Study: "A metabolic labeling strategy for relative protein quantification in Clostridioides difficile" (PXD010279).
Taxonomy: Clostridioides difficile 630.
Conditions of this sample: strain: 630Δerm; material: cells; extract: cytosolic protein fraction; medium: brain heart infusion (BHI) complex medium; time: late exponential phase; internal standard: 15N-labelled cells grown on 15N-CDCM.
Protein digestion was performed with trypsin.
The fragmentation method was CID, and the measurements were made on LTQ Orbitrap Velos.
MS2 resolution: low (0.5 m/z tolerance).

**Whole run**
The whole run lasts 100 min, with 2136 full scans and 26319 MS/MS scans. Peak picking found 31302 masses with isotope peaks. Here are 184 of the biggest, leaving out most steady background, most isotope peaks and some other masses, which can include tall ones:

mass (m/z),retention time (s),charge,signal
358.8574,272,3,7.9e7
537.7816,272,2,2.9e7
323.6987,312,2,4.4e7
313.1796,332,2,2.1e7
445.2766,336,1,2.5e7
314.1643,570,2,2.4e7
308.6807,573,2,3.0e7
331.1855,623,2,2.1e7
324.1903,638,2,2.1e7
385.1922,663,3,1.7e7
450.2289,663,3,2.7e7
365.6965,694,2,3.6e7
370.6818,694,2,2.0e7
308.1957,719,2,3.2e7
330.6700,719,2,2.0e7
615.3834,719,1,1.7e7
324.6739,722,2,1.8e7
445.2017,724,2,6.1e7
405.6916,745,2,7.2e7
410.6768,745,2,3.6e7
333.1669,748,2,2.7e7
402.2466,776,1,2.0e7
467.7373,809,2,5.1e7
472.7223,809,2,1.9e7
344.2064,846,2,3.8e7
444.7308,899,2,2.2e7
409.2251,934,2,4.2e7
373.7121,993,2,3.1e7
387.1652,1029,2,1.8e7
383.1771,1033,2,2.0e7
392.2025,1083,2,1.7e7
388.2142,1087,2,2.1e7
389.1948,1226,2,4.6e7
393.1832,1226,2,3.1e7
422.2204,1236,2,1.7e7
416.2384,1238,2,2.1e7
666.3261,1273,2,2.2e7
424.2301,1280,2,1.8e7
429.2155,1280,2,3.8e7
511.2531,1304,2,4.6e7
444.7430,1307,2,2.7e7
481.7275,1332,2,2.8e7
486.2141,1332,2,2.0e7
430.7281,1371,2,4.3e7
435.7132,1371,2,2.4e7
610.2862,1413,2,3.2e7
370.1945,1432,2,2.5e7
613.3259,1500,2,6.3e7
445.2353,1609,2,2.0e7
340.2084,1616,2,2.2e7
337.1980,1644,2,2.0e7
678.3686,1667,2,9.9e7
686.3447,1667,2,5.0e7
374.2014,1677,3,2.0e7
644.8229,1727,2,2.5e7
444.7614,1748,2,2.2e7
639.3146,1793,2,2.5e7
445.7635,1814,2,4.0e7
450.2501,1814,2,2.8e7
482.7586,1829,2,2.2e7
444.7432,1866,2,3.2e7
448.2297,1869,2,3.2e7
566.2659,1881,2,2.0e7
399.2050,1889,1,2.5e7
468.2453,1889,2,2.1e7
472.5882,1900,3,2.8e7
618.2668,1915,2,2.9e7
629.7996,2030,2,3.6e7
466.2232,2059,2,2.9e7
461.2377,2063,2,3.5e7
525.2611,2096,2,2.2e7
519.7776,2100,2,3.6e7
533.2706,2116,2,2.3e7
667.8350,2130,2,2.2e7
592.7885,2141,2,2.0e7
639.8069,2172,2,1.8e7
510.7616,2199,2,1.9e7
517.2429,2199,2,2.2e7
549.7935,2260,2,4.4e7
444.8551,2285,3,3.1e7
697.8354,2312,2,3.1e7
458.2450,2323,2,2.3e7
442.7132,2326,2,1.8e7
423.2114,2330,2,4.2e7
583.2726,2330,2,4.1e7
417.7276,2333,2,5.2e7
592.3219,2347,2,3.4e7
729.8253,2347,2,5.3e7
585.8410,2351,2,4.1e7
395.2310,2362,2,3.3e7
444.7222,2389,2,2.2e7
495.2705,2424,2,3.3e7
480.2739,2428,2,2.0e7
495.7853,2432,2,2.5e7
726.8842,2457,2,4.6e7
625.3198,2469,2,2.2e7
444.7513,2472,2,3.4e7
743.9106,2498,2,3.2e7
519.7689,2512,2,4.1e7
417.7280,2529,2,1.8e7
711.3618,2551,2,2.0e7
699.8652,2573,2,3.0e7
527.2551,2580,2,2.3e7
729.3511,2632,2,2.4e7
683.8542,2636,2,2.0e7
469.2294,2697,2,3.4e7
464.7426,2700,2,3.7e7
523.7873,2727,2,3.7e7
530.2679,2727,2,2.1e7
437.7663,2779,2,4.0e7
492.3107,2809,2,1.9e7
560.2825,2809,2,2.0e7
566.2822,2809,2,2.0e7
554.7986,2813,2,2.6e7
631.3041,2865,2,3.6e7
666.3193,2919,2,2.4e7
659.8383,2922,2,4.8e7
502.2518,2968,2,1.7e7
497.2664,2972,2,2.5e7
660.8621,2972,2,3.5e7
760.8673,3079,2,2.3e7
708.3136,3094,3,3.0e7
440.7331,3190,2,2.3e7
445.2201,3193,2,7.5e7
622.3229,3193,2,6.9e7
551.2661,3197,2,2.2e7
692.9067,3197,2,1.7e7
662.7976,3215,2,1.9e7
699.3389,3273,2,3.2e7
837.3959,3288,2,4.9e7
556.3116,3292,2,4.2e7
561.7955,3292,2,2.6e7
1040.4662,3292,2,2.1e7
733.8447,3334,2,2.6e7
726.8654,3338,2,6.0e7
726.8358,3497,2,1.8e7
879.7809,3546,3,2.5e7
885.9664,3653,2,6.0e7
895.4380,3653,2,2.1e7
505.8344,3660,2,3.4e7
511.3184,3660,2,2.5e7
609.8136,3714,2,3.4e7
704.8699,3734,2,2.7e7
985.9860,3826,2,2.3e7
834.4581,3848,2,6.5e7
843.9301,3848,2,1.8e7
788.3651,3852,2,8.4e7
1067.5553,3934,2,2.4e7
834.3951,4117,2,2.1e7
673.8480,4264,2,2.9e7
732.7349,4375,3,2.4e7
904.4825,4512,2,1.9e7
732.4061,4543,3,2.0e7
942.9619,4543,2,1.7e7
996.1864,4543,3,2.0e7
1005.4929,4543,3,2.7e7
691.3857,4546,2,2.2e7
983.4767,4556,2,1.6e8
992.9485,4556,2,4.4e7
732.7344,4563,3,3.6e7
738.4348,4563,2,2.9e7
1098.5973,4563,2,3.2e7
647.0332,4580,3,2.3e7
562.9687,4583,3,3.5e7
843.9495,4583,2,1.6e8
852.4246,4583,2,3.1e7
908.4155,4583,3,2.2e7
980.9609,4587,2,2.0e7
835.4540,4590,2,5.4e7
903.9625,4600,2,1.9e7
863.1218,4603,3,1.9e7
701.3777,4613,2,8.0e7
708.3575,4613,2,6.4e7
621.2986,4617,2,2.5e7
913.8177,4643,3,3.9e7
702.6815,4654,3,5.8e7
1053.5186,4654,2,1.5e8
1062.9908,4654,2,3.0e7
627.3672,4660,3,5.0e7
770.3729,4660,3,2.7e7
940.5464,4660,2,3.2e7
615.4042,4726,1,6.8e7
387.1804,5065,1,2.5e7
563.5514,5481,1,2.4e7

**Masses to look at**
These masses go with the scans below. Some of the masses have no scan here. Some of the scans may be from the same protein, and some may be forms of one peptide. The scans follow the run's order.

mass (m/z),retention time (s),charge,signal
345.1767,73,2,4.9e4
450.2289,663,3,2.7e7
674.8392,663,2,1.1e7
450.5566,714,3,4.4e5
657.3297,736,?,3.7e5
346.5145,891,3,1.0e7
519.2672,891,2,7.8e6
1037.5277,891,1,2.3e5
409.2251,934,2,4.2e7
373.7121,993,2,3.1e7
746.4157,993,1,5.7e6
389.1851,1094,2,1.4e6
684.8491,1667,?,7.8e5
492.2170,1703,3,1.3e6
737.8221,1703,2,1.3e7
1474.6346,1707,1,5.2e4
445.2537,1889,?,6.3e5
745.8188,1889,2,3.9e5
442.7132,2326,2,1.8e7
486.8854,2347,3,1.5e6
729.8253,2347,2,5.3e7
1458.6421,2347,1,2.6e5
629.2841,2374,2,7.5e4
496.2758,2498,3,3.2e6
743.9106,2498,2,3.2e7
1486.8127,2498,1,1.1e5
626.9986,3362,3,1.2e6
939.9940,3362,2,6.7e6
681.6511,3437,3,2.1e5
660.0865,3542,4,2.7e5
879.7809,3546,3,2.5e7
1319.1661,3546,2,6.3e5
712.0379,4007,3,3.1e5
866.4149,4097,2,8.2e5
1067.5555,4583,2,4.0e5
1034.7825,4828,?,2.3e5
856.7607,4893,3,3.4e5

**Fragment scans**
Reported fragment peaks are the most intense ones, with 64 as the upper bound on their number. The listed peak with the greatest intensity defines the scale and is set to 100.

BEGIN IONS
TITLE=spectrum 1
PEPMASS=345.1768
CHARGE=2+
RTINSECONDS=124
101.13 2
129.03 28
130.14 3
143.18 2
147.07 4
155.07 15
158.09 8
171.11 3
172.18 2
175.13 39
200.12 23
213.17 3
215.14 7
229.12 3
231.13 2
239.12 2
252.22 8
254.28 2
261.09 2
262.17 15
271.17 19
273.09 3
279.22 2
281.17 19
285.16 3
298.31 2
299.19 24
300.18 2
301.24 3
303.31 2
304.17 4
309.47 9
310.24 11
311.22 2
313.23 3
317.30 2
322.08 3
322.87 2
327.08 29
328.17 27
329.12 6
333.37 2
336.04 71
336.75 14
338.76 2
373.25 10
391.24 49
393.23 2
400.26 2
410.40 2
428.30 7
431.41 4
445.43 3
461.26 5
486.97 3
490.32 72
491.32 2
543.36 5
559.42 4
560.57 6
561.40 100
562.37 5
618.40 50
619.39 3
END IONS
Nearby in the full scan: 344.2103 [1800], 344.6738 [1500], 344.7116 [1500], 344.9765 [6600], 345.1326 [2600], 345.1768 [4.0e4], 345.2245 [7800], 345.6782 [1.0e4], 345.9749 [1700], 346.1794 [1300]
Peptide candidates: {"AGAVEDK": "99%"}
From: Precursor of the S-layer proteins (slpA, Q183M8)
Fragment matches: 101.13 a2, 129.03 b2, 200.12 b3, 262.17 y2, 281.17 b4-H2O or y5++, 299.19 b4, 336.04 prec-H2O++, 373.25 y3-H2O, 391.24 y3, 428.30 b5, 490.32 y4, 491.32 y4 isotope, 561.40 y5, 562.37 y5 isotope, 618.40 y6, 619.39 y6 isotope

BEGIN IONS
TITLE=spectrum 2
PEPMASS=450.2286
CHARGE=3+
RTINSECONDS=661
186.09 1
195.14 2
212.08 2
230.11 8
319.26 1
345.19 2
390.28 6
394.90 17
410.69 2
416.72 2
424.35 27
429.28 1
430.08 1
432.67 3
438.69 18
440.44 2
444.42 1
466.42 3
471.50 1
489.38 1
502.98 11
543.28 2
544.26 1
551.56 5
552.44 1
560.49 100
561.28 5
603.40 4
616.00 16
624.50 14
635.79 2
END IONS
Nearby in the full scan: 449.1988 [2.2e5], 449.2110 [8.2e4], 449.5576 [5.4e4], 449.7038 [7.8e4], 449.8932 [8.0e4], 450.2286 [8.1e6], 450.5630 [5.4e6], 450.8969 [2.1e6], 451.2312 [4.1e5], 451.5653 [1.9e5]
Peptide candidates: {"TQDSEGKNVAATK": "90%", "TQDGESKNVAATK": "5%"}
From: Precursor of the S-layer proteins (slpA, Q183M8)
Fragment matches under the best match: 230.11 b2, 390.28 y4, 394.90 y8++, 416.72 y12+++, 502.98 y10++, 543.28 b5-H2O, 560.49 y11++, 561.28 b5, 603.40 y6, 624.50 y12++

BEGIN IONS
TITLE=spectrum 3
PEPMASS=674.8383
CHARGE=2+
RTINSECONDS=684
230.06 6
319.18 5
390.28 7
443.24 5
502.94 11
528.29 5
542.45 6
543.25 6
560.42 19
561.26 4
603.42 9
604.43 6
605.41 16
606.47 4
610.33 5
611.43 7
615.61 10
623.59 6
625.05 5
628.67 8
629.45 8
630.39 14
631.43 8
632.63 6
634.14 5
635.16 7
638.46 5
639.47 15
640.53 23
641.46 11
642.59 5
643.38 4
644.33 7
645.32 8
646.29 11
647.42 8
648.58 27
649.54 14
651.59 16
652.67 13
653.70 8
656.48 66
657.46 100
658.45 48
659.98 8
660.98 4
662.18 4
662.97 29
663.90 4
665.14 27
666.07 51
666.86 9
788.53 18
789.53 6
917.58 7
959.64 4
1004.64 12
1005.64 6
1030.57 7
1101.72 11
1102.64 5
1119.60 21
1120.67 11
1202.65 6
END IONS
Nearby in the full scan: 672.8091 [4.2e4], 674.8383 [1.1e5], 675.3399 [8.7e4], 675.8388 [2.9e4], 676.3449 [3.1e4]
Same neutral mass as scan 2, at another charge and at about the same time. Shared peaks include scan 2's y4, y6, y10++ and y11++.
Peptide candidates: {"TQDSEGKNVAATK": "99%"}
From: Precursor of the S-layer proteins (slpA, Q183M8)
Fragment matches: 319.18 y3, 390.28 y4, 502.94 y10++, 560.42 y11++, 603.42 y6, 615.61 y12-H2O++, 666.07 prec-H2O++, 788.53 y8, 789.53 y8 isotope, 917.58 y9, 959.64 b9, 1004.64 y10, 1005.64 y10 isotope, 1030.57 b10, 1101.72 b11 or y11-H2O, 1119.60 y11, 1120.67 y11 isotope, 1202.65 b12

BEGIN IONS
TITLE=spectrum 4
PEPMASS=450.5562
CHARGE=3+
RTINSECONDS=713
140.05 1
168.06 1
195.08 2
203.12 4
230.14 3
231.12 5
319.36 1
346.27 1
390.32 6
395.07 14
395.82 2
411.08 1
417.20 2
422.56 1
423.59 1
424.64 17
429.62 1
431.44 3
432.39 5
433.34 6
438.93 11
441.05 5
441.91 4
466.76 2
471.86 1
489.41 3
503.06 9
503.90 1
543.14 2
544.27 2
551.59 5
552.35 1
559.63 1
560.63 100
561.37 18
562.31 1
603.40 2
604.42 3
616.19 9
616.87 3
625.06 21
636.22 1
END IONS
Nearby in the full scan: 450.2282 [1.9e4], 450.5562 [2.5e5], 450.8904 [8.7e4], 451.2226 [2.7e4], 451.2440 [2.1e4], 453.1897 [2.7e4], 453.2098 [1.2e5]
Against scan 2, this peptide measures about 0.98 Da heavier. The peaks in common include scan 2's y4, y8++, y10++ and y11++.
Peptide candidates: {"TQ[+0.9840]DSEGKNVAATK": "65%", "TQDSEGKN[+0.9840]VAATK": "25%"}
From: Precursor of the S-layer proteins (slpA, Q183M8)
Fragment matches under the best match: 203.12 a2, 230.14 y2-H2O, 390.32 y4, 395.07 y8++, 431.44 b8++, 433.34 b4, 489.41 y5, 503.06 y10++, 560.63 y11++, 616.19 y12-H2O++ or y12-NH3++, 625.06 y12++

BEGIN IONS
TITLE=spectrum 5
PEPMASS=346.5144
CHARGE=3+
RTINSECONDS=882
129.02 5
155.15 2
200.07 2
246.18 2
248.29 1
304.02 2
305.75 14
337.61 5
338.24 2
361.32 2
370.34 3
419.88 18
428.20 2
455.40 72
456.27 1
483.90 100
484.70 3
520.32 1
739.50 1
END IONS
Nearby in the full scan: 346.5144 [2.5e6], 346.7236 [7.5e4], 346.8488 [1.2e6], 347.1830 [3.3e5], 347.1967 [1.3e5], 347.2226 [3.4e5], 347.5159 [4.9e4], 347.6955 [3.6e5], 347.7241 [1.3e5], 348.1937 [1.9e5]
Peptide candidates: {"AGAVEDKYGK": "99%"}
From: Precursor of the S-layer proteins (slpA, Q183M8)
Fragment matches: 129.02 b2, 305.75 y5++, 361.32 y6-H2O++, 370.34 y6++, 419.88 y7++, 428.20 b5, 455.40 y8++, 483.90 y9++

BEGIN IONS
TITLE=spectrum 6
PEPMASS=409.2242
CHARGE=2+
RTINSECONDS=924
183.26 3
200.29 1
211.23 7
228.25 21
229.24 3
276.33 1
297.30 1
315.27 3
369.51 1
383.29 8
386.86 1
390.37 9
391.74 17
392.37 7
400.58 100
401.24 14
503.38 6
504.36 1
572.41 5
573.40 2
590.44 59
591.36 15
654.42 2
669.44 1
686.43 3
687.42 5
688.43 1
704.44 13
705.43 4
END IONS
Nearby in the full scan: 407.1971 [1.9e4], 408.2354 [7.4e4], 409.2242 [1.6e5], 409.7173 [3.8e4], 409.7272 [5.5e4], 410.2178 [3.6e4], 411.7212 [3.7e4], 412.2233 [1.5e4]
Peptide candidates: {"LNSLNEK": "70%", "INSLNEK": "25%"}
From: Precursor of the S-layer proteins (slpA, Q183M8)
Fragment matches under the best match: 200.29 a2, 211.23 b2-NH3, 228.25 b2, 315.27 b3, 390.37 y3, 400.58 prec-H2O++, 503.38 y4, 504.36 y4 isotope, 572.41 y5-H2O, 590.44 y5, 591.36 y5 isotope, 686.43 y6-H2O, 687.42 y6-NH3, 688.43 y6-NH3 isotope, 704.44 y6, 705.43 y6 isotope

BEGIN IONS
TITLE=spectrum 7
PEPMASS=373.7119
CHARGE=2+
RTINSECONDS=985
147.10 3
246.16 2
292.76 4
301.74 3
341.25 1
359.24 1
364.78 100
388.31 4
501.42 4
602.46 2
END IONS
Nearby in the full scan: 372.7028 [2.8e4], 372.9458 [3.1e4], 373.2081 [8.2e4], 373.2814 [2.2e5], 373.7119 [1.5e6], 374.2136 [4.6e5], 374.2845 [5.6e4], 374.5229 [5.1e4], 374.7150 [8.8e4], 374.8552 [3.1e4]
Peptide candidates: {"SGTINVR": "99%"}
From: Precursor of the S-layer proteins (slpA, Q183M8)
Fragment matches: 246.16 b3, 292.76 y5-H2O++, 301.74 y5++, 341.25 b4-H2O, 359.24 b4, 364.78 prec-H2O++, 388.31 y3, 501.42 y4, 602.46 y5

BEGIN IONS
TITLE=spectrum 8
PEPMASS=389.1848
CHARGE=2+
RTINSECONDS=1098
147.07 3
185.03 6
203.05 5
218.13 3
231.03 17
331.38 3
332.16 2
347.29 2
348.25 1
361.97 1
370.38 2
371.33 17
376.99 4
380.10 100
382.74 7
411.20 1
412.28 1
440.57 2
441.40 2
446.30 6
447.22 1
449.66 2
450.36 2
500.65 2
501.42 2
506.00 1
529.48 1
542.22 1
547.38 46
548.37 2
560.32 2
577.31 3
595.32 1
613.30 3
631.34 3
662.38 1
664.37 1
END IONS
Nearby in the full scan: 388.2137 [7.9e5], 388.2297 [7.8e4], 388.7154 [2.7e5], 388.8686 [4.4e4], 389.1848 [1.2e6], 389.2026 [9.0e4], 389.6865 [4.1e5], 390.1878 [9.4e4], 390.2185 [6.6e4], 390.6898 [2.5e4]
Peptide candidates: {"DDTDLAK": "99%"}
From: Precursor of the S-layer proteins (slpA, Q183M8)
Fragment matches: 147.07 y1, 203.05 a2, 218.13 y2, 231.03 b2, 331.38 y3, 380.10 prec-H2O++, 446.30 y4, 547.38 y5, 548.37 y5 isotope, 560.32 b5, 613.30 b6-H2O, 631.34 b6

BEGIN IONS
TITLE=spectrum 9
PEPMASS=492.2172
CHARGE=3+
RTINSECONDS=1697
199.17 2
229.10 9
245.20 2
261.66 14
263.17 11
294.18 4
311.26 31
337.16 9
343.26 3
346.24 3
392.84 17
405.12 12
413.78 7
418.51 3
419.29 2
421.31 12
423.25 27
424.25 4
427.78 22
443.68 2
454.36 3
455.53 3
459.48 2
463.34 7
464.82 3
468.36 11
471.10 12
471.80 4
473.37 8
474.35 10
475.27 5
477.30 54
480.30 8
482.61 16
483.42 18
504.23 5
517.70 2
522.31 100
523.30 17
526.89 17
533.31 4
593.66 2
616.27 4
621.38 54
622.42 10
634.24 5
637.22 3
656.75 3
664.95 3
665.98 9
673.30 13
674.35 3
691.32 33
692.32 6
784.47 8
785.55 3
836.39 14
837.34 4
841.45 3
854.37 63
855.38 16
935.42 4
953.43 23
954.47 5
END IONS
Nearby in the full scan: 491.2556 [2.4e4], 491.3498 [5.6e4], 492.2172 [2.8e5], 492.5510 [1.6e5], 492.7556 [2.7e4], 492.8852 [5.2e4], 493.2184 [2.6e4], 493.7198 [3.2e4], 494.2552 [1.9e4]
Peptide candidates: {"SGGSEDTGYVVEM[+15.9949]K": "99%"}
From: Precursor of the S-layer proteins (slpA, Q183M8)
Fragment matches: 261.66 y4++, 294.18 y2, 311.26 y5++, 337.16 b8-H2O++, 346.24 b8++, 392.84 y6++, 421.31 y7++, 423.25 y3, 424.25 y3 isotope, 427.78 b9++, 468.36 b10-H2O++, 471.80 y8++, 477.30 b10++, 522.31 y4, 523.30 y4 isotope, 526.89 b11++, 533.31 b6, 616.27 b7-H2O, 621.38 y5, 622.42 y5 isotope, 634.24 b7, 664.95 b13++, 665.98 y12++, 673.30 b8-H2O, 674.35 b8-H2O isotope, 691.32 b8, 692.32 b8 isotope, 784.47 y6, 785.55 y6 isotope, 836.39 b9-H2O, 837.34 b9-H2O isotope, 841.45 y7, 854.37 b9, 855.38 b9 isotope, 935.42 b10-H2O, 953.43 b10, 954.47 b10 isotope

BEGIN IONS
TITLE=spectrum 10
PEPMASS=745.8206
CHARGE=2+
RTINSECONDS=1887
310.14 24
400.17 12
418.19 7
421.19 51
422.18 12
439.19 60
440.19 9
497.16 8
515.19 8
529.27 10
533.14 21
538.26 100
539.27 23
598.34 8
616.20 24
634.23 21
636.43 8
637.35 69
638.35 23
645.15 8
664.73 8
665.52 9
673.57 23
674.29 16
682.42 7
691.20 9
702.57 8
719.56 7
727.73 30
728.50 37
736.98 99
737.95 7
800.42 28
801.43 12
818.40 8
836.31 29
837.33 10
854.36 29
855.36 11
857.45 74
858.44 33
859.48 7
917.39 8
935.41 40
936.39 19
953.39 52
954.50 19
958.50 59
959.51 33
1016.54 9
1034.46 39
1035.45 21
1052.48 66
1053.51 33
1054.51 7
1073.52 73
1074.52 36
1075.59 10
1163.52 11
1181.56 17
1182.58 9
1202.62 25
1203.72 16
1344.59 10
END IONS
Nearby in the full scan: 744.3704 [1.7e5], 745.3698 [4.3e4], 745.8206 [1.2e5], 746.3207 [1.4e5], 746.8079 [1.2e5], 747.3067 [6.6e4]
Relative to scan 9, the neutral mass is about 16.00 Da heavier. Shared peaks include scan 9's b6, b7, b8, b9 and b10. Shifted by that mass: that scan's y2 to 310.14, y3 to 439.19, y4 to 538.26, y5 to 637.35, y6 to 800.42.
Peptide candidates: {"SGGSEDTGYVVEM[+31.9898]K": "90%"}
From: Precursor of the S-layer proteins (slpA, Q183M8)
Fragment matches: 310.14 y2, 400.17 b5-H2O, 418.19 b5, 421.19 y3-H2O, 439.19 y3, 440.19 y3 isotope, 515.19 b6-H2O, 533.14 b6, 538.26 y4, 539.27 y4 isotope, 616.20 b7-H2O, 634.23 b7, 636.43 y11-H2O++, 637.35 y5, 638.35 y5 isotope, 664.73 y12-H2O++, 674.29 y12++ or b8-NH3, 691.20 b8, 702.57 y13++, 736.98 prec-H2O++, 800.42 y6, 801.43 y6 isotope, 836.31 b9-H2O, 837.33 b9-H2O isotope, 854.36 b9, 855.36 b9 isotope, 857.45 y7, 858.44 y7 isotope, 935.41 b10-H2O, 936.39 b10-H2O isotope, 953.39 b10, 954.50 b10 isotope, 958.50 y8, 959.51 y8 isotope, 1034.46 b11-H2O, 1035.45 b11-H2O isotope, 1052.48 b11, 1053.51 b11 isotope, 1073.52 y9, 1074.52 y9 isotope, 1163.52 b12-H2O, 1181.56 b12, 1182.58 b12 isotope, 1202.62 y10, 1203.72 y10 isotope, 1344.59 b13

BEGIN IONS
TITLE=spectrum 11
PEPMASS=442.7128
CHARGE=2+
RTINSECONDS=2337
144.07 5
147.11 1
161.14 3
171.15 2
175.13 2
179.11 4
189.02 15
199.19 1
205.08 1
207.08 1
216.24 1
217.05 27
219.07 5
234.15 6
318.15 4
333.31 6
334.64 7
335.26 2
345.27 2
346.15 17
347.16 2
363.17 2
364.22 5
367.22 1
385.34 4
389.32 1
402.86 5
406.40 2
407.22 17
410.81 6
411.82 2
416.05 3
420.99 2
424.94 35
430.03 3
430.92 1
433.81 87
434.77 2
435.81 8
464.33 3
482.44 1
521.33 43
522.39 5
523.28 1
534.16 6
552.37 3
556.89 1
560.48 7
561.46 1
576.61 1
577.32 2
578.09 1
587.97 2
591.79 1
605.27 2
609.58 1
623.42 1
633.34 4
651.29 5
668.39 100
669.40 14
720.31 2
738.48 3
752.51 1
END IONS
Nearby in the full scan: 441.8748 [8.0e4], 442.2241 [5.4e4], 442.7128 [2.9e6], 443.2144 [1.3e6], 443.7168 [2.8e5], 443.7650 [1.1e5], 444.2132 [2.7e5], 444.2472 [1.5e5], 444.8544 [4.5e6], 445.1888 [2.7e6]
Peptide candidates: {"DTFGMVSK": "99%"}
From: Precursor of the S-layer proteins (slpA, Q183M8)
Fragment matches: 189.02 a2, 217.05 b2, 234.15 y2, 333.31 y3, 346.15 b3-H2O, 364.22 b3, 385.34 y7++, 433.81 prec-H2O++, 464.33 y4, 521.33 y5, 522.39 y5 isotope, 534.16 b5-H2O, 552.37 b5, 633.34 b6-H2O, 651.29 b6, 668.39 y6, 669.40 y6 isotope, 720.31 b7-H2O, 738.48 b7

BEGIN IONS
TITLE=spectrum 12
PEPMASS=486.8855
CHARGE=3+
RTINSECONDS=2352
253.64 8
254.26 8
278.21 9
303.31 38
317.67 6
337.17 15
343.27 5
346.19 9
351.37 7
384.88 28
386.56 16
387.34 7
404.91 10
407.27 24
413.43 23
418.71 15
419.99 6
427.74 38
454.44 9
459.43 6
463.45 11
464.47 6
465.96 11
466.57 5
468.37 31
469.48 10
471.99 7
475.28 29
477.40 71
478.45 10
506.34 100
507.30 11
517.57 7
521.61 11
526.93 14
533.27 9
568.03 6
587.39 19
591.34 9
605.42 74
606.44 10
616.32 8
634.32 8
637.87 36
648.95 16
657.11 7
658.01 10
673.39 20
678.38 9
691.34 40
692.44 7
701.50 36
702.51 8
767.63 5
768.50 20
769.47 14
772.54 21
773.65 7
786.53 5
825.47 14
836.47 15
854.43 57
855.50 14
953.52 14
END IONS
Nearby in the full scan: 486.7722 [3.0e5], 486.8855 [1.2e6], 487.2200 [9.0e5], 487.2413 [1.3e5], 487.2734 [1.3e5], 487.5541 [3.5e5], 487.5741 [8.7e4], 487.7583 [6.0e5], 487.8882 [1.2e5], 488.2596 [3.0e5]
Against scan 9, this peptide measures about 16.00 Da lighter. Recurring here: that scan's b7, b8, b8++, b9, b9++, b10, b10++ and b11++. Shifted by that mass, divided by the ion's charge: scan 9's b13++ to 657.11, y2 to 278.21, y3 to 407.27, y4 to 506.34, y5 to 605.42.
Peptide candidates: {"SGGSEDTGYVVEMK": "99%"}
From: Precursor of the S-layer proteins (slpA, Q183M8)
Fragment matches: 278.21 y2, 303.31 y5++, 317.67 b7++, 337.17 b8-H2O++, 346.19 b8++, 384.88 y6++, 407.27 y3, 413.43 y7++, 418.71 b9-H2O++, 427.74 b9++, 468.37 b10-H2O++, 477.40 b10++, 506.34 y4, 507.30 y4 isotope, 521.61 y9++, 526.93 b11++, 533.27 b6, 587.39 y5-H2O, 591.34 b12++, 605.42 y5, 606.44 y5 isotope, 616.32 b7-H2O, 634.32 b7, 657.11 b13++, 658.01 y12++, 691.34 b8, 692.44 b8 isotope, 768.50 y6, 825.47 y7, 854.43 b9, 855.50 b9 isotope, 953.52 b10

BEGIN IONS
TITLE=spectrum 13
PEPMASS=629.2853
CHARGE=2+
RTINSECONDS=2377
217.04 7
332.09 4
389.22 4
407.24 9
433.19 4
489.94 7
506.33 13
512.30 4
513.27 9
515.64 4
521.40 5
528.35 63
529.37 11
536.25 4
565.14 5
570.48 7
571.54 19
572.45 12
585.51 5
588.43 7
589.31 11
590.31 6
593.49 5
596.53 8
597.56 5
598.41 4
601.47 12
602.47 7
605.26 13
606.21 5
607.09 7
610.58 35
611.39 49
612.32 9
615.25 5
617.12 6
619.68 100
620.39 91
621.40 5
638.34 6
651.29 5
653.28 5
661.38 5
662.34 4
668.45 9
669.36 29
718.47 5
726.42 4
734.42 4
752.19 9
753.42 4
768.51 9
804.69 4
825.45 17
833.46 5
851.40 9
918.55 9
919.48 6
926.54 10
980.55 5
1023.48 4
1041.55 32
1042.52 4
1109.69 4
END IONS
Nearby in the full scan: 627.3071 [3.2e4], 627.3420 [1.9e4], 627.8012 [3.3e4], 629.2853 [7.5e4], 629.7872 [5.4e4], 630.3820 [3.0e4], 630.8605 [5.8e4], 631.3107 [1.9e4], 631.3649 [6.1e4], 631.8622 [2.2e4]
Against scan 12, this peptide measures about 201.08 Da lighter. The peaks in common include that scan's y3, y4, y5, y6, y7 and y9++. Shifted by that mass: scan 12's b6 to 332.09 (b3 here), b7 to 433.19 (b4 here), b9 to 653.28 (b6 here).
Peptide candidates: {"SEDTGYVVEMK": "99%"}
From: Precursor of the S-layer proteins (slpA, Q183M8)
Fragment matches: 217.04 b2, 332.09 b3, 389.22 y3-H2O, 407.24 y3, 433.19 b4, 506.33 y4, 521.40 y9++, 588.43 y5-NH3, 605.26 y5, 606.21 y5 isotope, 620.39 prec-H2O++, 653.28 b6, 734.42 b7-H2O, 768.51 y6, 825.45 y7, 833.46 b8-H2O, 851.40 b8, 926.54 y8, 980.55 b9, 1023.48 y9-H2O, 1041.55 y9, 1042.52 y9 isotope

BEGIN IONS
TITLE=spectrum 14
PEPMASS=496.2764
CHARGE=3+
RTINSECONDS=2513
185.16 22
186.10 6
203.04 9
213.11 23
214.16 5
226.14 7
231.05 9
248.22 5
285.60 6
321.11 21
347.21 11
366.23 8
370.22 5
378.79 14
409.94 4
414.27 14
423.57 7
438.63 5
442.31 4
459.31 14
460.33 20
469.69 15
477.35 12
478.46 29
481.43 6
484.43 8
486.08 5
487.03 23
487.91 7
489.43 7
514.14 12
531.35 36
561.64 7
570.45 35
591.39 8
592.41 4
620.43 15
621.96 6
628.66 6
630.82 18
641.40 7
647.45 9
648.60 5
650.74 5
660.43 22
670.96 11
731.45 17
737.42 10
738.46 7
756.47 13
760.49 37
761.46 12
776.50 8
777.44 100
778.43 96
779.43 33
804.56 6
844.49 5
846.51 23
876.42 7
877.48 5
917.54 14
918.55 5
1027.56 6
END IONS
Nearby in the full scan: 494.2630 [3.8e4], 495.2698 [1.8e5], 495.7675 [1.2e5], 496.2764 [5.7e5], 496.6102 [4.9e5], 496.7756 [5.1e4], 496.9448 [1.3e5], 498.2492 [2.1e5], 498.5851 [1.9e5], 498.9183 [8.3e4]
Peptide candidates: {"IITNQADAEAIVTK": "99%"}
From: Precursor of the S-layer proteins (slpA, Q183M8)
Fragment matches: 248.22 y2, 347.21 y3, 366.23 y7++, 378.79 b7++, 414.27 b8++ or a4, 459.31 y9++, 460.33 y4, 531.35 y5, 570.45 b5, 620.43 b12++, 630.82 y12++, 641.40 b6, 660.43 y6, 670.96 b13++, 731.45 y7, 756.47 b7, 846.51 y8, 917.54 y9, 918.55 y9 isotope, 1027.56 b10

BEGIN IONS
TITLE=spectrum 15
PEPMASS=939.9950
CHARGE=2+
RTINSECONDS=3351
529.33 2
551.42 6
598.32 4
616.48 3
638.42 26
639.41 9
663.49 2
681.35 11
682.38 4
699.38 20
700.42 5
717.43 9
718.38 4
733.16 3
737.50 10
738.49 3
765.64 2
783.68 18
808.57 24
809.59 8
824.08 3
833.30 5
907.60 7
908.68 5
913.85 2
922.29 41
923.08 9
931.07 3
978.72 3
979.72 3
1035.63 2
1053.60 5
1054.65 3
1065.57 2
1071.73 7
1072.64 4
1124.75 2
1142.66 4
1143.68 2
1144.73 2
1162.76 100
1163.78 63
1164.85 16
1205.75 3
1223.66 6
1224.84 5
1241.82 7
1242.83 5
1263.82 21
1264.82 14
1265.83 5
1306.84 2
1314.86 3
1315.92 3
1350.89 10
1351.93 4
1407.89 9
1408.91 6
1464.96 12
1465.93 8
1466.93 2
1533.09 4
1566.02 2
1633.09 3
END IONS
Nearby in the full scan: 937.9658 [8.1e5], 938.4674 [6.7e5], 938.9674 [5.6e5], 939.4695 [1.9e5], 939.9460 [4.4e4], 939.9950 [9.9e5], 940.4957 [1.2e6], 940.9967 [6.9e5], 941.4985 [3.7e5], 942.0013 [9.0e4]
Peptide candidates: {"VDVTGGSTPSAVAVSGFVTK": "99%"}
From: Precursor of the S-layer proteins (slpA, Q183M8)
Fragment matches: 529.33 b6, 551.42 y5, 598.32 b7-H2O, 616.48 b7, 638.42 y6, 639.41 y6 isotope, 699.38 b8-H2O, 717.43 b8, 718.38 b8 isotope, 733.16 y16++, 737.50 y7, 738.49 y7 isotope, 783.68 y17++, 808.57 y8, 809.59 y8 isotope, 907.60 y9, 931.07 prec-H2O++, 978.72 y10, 1053.60 b12-H2O, 1054.65 b12-H2O isotope, 1071.73 b12, 1072.64 b12 isotope, 1124.75 b13-H2O, 1142.66 b13, 1143.68 b13 isotope, 1162.76 y12, 1163.78 y12 isotope, 1223.66 b14-H2O, 1224.84 b14-H2O isotope, 1241.82 b14, 1242.83 b14 isotope, 1263.82 y13, 1264.82 y13 isotope, 1350.89 y14, 1351.93 y14 isotope, 1407.89 y15, 1408.91 y15 isotope, 1464.96 y16, 1465.93 y16 isotope, 1566.02 y17

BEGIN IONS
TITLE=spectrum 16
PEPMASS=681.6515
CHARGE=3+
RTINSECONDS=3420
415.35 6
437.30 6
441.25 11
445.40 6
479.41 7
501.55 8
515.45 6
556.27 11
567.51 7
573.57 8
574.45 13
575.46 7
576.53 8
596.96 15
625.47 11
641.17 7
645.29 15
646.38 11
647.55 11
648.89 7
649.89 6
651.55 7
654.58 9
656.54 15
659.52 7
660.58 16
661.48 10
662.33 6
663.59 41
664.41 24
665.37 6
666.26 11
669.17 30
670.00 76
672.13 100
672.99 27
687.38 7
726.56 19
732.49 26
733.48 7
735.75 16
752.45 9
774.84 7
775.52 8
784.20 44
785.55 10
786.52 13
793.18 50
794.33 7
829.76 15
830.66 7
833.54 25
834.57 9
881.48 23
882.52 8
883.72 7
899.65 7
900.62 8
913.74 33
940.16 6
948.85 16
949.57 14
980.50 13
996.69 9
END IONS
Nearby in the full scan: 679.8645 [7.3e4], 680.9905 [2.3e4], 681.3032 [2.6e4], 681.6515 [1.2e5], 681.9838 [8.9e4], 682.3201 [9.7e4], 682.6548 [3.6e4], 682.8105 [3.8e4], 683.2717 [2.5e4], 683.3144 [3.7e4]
Peptide candidates: {"EESIDIDASSYTSAENLAK": "90%"}
From: Precursor of the S-layer proteins (slpA, Q183M8)
Fragment matches: 441.25 b4-H2O, 445.40 y4, 556.27 b5-H2O, 574.45 y5, 575.46 y5 isotope, 596.96 b11-H2O++, 656.54 b12++, 670.00 y13-H2O++, 687.38 b6, 726.56 b14-H2O++ or y14-H2O++, 732.49 y7, 733.48 y7 isotope, 735.75 y14++ or b14++, 784.20 y15-H2O++, 793.18 y15++, 833.54 y8, 834.57 y8 isotope, 913.74 b17++, 996.69 y9

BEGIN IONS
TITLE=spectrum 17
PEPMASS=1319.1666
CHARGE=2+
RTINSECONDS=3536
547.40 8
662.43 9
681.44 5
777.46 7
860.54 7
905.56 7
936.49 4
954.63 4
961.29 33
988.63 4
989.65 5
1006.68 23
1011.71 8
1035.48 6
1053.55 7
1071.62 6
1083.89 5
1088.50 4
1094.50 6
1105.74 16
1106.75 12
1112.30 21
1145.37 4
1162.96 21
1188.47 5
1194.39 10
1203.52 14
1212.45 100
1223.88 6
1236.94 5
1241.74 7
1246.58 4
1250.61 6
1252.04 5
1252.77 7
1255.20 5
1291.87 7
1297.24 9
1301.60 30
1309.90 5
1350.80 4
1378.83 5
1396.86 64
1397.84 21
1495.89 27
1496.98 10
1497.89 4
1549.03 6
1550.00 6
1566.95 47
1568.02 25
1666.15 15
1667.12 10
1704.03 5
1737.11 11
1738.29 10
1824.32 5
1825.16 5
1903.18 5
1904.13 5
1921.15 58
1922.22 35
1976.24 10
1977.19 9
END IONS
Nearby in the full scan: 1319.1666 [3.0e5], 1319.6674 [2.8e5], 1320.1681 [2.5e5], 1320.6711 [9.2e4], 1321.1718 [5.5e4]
Relative to scan 15, the neutral mass is about 758.34 Da heavier. The peaks in common include scan 15's b12 and b14. Shifted by that mass: scan 15's y5 to 1309.90 (y12 here), y6 to 1396.86 (y13 here), y7 to 1495.89 (y14 here), y8 to 1566.95 (y15 here), y9 to 1666.15 (y16 here).
Peptide candidates: {"VDVTGGSTPSAVAVSGFVTKDDTDLAK": "99%"}
From: Precursor of the S-layer proteins (slpA, Q183M8)
Fragment matches: 547.40 y5, 662.43 y6, 777.46 y7, 905.56 y8, 954.63 b11-H2O, 961.29 y19++, 989.65 y9-NH3, 1006.68 y9, 1011.71 y20++, 1053.55 b12-H2O, 1071.62 b12, 1083.89 y22++, 1105.74 y10, 1106.75 y10 isotope, 1112.30 y23++, 1162.96 y24++, 1203.52 y25-H2O++, 1212.45 y25++, 1223.88 b14-H2O, 1241.74 b14, 1252.77 y11, 1291.87 y12-H2O, 1309.90 y12, 1378.83 y13-H2O, 1396.86 y13, 1397.84 y13 isotope, 1495.89 y14, 1496.98 y14 isotope, 1549.03 y15-H2O, 1566.95 y15, 1568.02 y15 isotope, 1666.15 y16, 1667.12 y16 isotope, 1737.11 y17, 1738.29 y17 isotope, 1903.18 y19-H2O, 1921.15 y19, 1922.22 y19 isotope, 1976.24 b21, 1977.19 b21 isotope

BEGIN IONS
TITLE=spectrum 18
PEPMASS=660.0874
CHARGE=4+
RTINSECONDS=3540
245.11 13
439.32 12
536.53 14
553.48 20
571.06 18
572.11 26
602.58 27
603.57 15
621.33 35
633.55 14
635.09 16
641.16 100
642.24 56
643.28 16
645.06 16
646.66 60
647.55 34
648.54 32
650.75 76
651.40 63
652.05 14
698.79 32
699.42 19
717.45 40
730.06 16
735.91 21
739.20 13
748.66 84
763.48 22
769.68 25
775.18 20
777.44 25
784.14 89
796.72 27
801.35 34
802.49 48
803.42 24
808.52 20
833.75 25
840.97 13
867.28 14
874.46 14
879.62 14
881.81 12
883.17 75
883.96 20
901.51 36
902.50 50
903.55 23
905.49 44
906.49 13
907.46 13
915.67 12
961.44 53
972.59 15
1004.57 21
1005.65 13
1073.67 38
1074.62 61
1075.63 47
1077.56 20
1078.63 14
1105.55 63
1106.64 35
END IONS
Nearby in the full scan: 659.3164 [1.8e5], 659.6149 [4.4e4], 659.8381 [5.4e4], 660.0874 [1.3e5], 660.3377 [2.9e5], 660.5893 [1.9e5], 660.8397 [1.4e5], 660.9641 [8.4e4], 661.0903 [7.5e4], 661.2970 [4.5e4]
Same neutral mass as scan 17, in a different charge state and at about the same time. The peaks in common include that scan's y7, y8, y10 and y19++.
Peptide candidates: {"VDVTGGSTPSAVAVSGFVTKDDTDLAK": "90%"}
From: Precursor of the S-layer proteins (slpA, Q183M8)
Fragment matches: 553.48 y10++, 572.11 b13++, 621.33 b14++, 641.16 y19+++, 698.79 y13++, 717.45 b8, 748.66 y14++, 777.44 y7, 784.14 y15++, 833.75 y16++, 867.28 b19++, 901.51 b10, 905.49 y8, 906.49 y8 isotope, 961.44 y19++, 972.59 b11, 1105.55 y10, 1106.64 y10 isotope

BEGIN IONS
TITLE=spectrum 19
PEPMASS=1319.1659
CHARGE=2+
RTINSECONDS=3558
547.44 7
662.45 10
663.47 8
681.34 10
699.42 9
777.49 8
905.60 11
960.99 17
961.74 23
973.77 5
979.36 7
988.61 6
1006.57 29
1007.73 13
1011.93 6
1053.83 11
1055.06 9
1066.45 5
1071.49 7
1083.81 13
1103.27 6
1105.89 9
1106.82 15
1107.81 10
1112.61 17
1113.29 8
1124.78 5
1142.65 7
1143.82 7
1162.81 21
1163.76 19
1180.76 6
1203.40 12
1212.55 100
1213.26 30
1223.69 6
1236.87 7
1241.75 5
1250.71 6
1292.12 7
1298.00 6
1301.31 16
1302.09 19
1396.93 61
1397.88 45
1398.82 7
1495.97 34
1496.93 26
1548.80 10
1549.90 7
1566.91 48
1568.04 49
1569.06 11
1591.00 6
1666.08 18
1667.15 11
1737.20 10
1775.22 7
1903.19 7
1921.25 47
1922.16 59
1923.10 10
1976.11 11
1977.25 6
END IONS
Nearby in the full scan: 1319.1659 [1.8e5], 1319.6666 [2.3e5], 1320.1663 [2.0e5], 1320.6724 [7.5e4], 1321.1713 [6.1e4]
The same precursor as scan 17 and at about the same time. Recurring here: scan 17's y15, y16, y17, y19, y20++, y22++, y24++ and y25++.
Peptide candidates: {"VDVTGGSTPSAVAVSGFVTKDDTDLAK": "99%"}
From: Precursor of the S-layer proteins (slpA, Q183M8)
Fragment matches: 547.44 y5, 662.45 y6, 699.42 b8-H2O, 777.49 y7, 905.60 y8, 1006.57 y9, 1007.73 y9 isotope, 1011.93 y20++, 1053.83 b12-H2O, 1071.49 b12, 1083.81 y22++, 1103.27 y23-H2O++, 1105.89 y10, 1124.78 b13-H2O, 1142.65 b13, 1162.81 y24++, 1203.40 y25-H2O++, 1212.55 y25++, 1223.69 b14-H2O, 1241.75 b14, 1396.93 y13, 1397.88 y13 isotope, 1495.97 y14, 1496.93 y14 isotope, 1566.91 y15, 1568.04 y15 isotope, 1666.08 y16, 1667.15 y16 isotope, 1737.20 y17, 1903.19 y19-H2O, 1921.25 y19, 1922.16 y19 isotope, 1976.11 b21, 1977.25 b21 isotope

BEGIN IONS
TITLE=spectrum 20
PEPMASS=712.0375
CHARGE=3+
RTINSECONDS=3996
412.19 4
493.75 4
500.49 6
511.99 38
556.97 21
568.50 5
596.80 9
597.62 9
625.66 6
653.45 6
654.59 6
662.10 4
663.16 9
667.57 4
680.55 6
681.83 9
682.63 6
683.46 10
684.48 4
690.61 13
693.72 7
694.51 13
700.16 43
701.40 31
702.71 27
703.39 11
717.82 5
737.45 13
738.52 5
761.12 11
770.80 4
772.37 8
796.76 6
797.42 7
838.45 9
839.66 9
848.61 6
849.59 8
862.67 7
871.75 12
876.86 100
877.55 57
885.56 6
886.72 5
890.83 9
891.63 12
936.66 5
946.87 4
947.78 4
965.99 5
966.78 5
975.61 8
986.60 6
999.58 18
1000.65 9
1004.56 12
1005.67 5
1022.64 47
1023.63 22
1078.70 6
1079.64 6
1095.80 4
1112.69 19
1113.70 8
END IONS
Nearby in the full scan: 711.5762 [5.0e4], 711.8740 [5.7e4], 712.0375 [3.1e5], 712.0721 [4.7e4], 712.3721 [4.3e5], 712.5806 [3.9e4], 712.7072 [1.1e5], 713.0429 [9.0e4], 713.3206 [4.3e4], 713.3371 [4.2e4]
Peptide candidates: {"VGDSTAGIAINLPSTGLEYAGK": "90%"}
From: Precursor of the S-layer proteins (slpA, Q183M8)
Fragment matches: 500.49 b11++, 511.99 y10++, 556.97 b12++, 568.50 y11++, 680.55 y6, 681.83 y13++, 683.46 b8-H2O, 684.48 b8-H2O isotope, 690.61 b15-H2O++, 737.45 y7, 738.52 y7 isotope, 772.37 b9, 838.45 y8, 885.56 b10, 999.58 b11, 1000.65 b11 isotope, 1004.56 y10-H2O, 1005.67 y10-H2O isotope, 1022.64 y10, 1023.63 y10 isotope, 1112.69 b12, 1113.70 b12 isotope

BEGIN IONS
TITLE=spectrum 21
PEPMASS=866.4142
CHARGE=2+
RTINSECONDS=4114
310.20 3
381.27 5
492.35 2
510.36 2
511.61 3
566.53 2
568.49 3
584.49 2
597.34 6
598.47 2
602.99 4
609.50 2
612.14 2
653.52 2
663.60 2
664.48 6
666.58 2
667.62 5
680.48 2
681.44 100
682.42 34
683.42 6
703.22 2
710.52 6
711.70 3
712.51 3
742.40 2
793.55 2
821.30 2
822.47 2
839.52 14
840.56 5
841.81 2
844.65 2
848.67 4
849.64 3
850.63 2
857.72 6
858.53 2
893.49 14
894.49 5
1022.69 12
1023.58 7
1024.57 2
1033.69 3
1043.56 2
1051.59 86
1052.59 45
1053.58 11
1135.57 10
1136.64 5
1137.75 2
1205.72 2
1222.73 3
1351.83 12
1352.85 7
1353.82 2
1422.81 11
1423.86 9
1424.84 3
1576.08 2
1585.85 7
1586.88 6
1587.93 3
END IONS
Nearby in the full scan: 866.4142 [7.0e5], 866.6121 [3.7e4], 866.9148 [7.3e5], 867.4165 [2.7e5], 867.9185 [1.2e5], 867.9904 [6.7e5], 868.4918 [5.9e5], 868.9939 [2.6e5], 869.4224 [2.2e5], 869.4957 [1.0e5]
Peptide candidates: {"RYVFDPDEISEAYK": "99%"}
From: Precursor of the S-layer proteins (slpA, Q183M8)
Fragment matches: 310.20 y2, 381.27 y3, 510.36 y4, 566.53 b4, 597.34 y5, 598.47 y5 isotope, 653.52 a5, 664.48 b5-NH3, 681.44 b5, 682.42 b5 isotope, 710.52 y6, 711.70 y6 isotope, 839.52 y7, 840.56 y7 isotope, 857.72 prec-H2O++, 893.49 b7, 894.49 b7 isotope, 1022.69 b8, 1023.58 b8 isotope, 1033.69 y9-H2O, 1051.59 y9, 1052.59 y9 isotope, 1135.57 b9, 1136.64 b9 isotope, 1205.72 b10-NH3, 1222.73 b10, 1351.83 b11, 1352.85 b11 isotope, 1422.81 b12, 1423.86 b12 isotope, 1585.85 b13, 1586.88 b13 isotope

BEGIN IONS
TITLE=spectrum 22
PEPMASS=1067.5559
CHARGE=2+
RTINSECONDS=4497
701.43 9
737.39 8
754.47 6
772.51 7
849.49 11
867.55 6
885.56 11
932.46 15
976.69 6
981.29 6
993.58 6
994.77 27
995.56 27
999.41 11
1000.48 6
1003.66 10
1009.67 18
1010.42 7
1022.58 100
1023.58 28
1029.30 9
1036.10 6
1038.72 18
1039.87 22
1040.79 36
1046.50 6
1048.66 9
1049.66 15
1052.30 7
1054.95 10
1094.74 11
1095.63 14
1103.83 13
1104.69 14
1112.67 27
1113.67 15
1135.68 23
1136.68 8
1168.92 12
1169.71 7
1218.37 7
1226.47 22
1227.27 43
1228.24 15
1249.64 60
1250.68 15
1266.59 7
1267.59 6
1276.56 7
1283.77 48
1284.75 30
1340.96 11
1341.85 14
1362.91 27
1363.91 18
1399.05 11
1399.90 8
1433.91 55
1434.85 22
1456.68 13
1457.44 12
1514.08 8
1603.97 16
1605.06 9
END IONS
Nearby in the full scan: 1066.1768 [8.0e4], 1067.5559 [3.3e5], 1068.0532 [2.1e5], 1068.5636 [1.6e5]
Same neutral mass as scan 20, in a different charge state, but 8 min later. The peaks in common include scan 20's b9, b10, b12, y7 and y10.
Peptide candidates: {"VGDSTAGIAINLPSTGLEYAGK": "90%"}
From: Precursor of the S-layer proteins (slpA, Q183M8)
Fragment matches: 701.43 b8, 737.39 y7, 754.47 b9-H2O, 772.51 b9, 867.55 b10-H2O, 885.56 b10, 1022.58 y10, 1023.58 y10 isotope, 1094.74 b12-H2O, 1095.63 b12-NH3, 1112.67 b12, 1113.67 b12 isotope, 1135.68 y11, 1136.68 y11 isotope, 1249.64 y12, 1250.68 y12 isotope, 1362.91 y13, 1363.91 y13 isotope, 1433.91 y14, 1434.85 y14 isotope, 1603.97 y16, 1605.06 y16 isotope

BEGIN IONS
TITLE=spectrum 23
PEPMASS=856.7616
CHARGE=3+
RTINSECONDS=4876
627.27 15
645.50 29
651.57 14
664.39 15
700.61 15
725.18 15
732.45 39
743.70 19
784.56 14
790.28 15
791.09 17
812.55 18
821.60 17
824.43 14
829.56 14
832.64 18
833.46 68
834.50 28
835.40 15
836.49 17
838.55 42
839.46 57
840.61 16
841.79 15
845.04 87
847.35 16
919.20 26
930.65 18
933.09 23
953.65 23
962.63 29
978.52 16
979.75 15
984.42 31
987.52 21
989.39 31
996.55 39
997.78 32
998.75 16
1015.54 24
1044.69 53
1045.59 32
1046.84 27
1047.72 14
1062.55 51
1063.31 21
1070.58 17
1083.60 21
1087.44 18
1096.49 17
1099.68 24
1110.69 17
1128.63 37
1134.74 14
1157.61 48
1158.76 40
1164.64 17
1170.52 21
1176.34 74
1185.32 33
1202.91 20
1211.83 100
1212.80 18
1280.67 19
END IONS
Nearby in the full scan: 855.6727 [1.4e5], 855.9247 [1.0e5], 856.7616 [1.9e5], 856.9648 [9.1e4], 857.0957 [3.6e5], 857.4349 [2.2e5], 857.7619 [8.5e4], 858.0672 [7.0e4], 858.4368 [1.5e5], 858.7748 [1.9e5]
Against scan 16, this peptide measures about 525.33 Da heavier. Shared peaks include that scan's y7, y8 and y9. Moved by the same mass, divided by the ion's charge: scan 16's b12++ to 919.20 (b17++ here), b17++ to 1176.34 (b22++ here).
Peptide candidates: {"VINAKEESIDIDASSYTSAENLAK": "99%"}
From: Precursor of the S-layer proteins (slpA, Q183M8)
Fragment matches: 645.50 y6, 664.39 b12++, 732.45 y7, 743.70 b14++, 833.46 y8, 834.50 y8 isotope, 919.20 b17++, 953.65 b18-H2O++, 962.63 b18++, 978.52 y9-H2O, 996.55 y9, 1062.55 b20++, 1083.60 y10, 1099.68 b10, 1110.69 b21-H2O++, 1170.52 y11, 1176.34 b22++, 1211.83 b23++

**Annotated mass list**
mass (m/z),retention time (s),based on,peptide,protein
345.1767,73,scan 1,AGAVEDK,slpA
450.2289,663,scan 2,TQDSEGKNVAATK,slpA
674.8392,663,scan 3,TQDSEGKNVAATK,slpA
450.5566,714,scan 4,TQ[+0.9840]DSEGKNVAATK (site uncertain),slpA
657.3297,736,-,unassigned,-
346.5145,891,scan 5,AGAVEDKYGK,slpA
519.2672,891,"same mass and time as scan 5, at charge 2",AGAVEDKYGK,slpA
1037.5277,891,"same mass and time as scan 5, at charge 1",AGAVEDKYGK,slpA
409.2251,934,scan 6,LNSLNEK (I or L uncertain),slpA
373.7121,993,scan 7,SGTINVR,slpA
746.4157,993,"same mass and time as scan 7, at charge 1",SGTINVR,slpA
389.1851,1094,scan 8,DDTDLAK,slpA
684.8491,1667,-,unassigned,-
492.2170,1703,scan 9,SGGSEDTGYVVEM[+15.9949]K,slpA
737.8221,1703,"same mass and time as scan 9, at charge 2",SGGSEDTGYVVEM[+15.9949]K,slpA
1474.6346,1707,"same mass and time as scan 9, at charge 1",SGGSEDTGYVVEM[+15.9949]K,slpA
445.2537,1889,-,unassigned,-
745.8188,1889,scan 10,SGGSEDTGYVVEM[+31.9898]K,slpA
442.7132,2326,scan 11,DTFGMVSK,slpA
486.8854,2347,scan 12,SGGSEDTGYVVEMK,slpA
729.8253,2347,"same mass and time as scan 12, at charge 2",SGGSEDTGYVVEMK,slpA
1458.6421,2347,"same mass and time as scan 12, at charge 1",SGGSEDTGYVVEMK,slpA
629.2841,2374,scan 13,SEDTGYVVEMK,slpA
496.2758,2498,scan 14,IITNQADAEAIVTK,slpA
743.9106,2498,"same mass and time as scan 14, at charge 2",IITNQADAEAIVTK,slpA
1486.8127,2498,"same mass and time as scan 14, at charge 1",IITNQADAEAIVTK,slpA
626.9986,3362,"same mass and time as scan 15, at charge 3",VDVTGGSTPSAVAVSGFVTK,slpA
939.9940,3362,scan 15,VDVTGGSTPSAVAVSGFVTK,slpA
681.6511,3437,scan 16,EESIDIDASSYTSAENLAK,slpA
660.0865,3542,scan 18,VDVTGGSTPSAVAVSGFVTKDDTDLAK,slpA
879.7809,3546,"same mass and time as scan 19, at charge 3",VDVTGGSTPSAVAVSGFVTKDDTDLAK,slpA
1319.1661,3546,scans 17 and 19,VDVTGGSTPSAVAVSGFVTKDDTDLAK,slpA
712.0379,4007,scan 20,VGDSTAGIAINLPSTGLEYAGK,slpA
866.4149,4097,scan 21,RYVFDPDEISEAYK,slpA
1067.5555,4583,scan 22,VGDSTAGIAINLPSTGLEYAGK,slpA
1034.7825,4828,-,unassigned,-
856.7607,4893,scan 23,VINAKEESIDIDASSYTSAENLAK,slpA

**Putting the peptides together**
- Scans 1, 2, 3, 4, 5, 6, 7, 8, 9, 10, 11, 12, 13, 14, 15, 16, 17, 18, 19, 20, 21, 22 and 23: 16 peptides of Precursor of the S-layer proteins (slpA, Q183M8). These scans cover residues 117-137, 146-166, 180-225 and 237-308 of its 719 residues.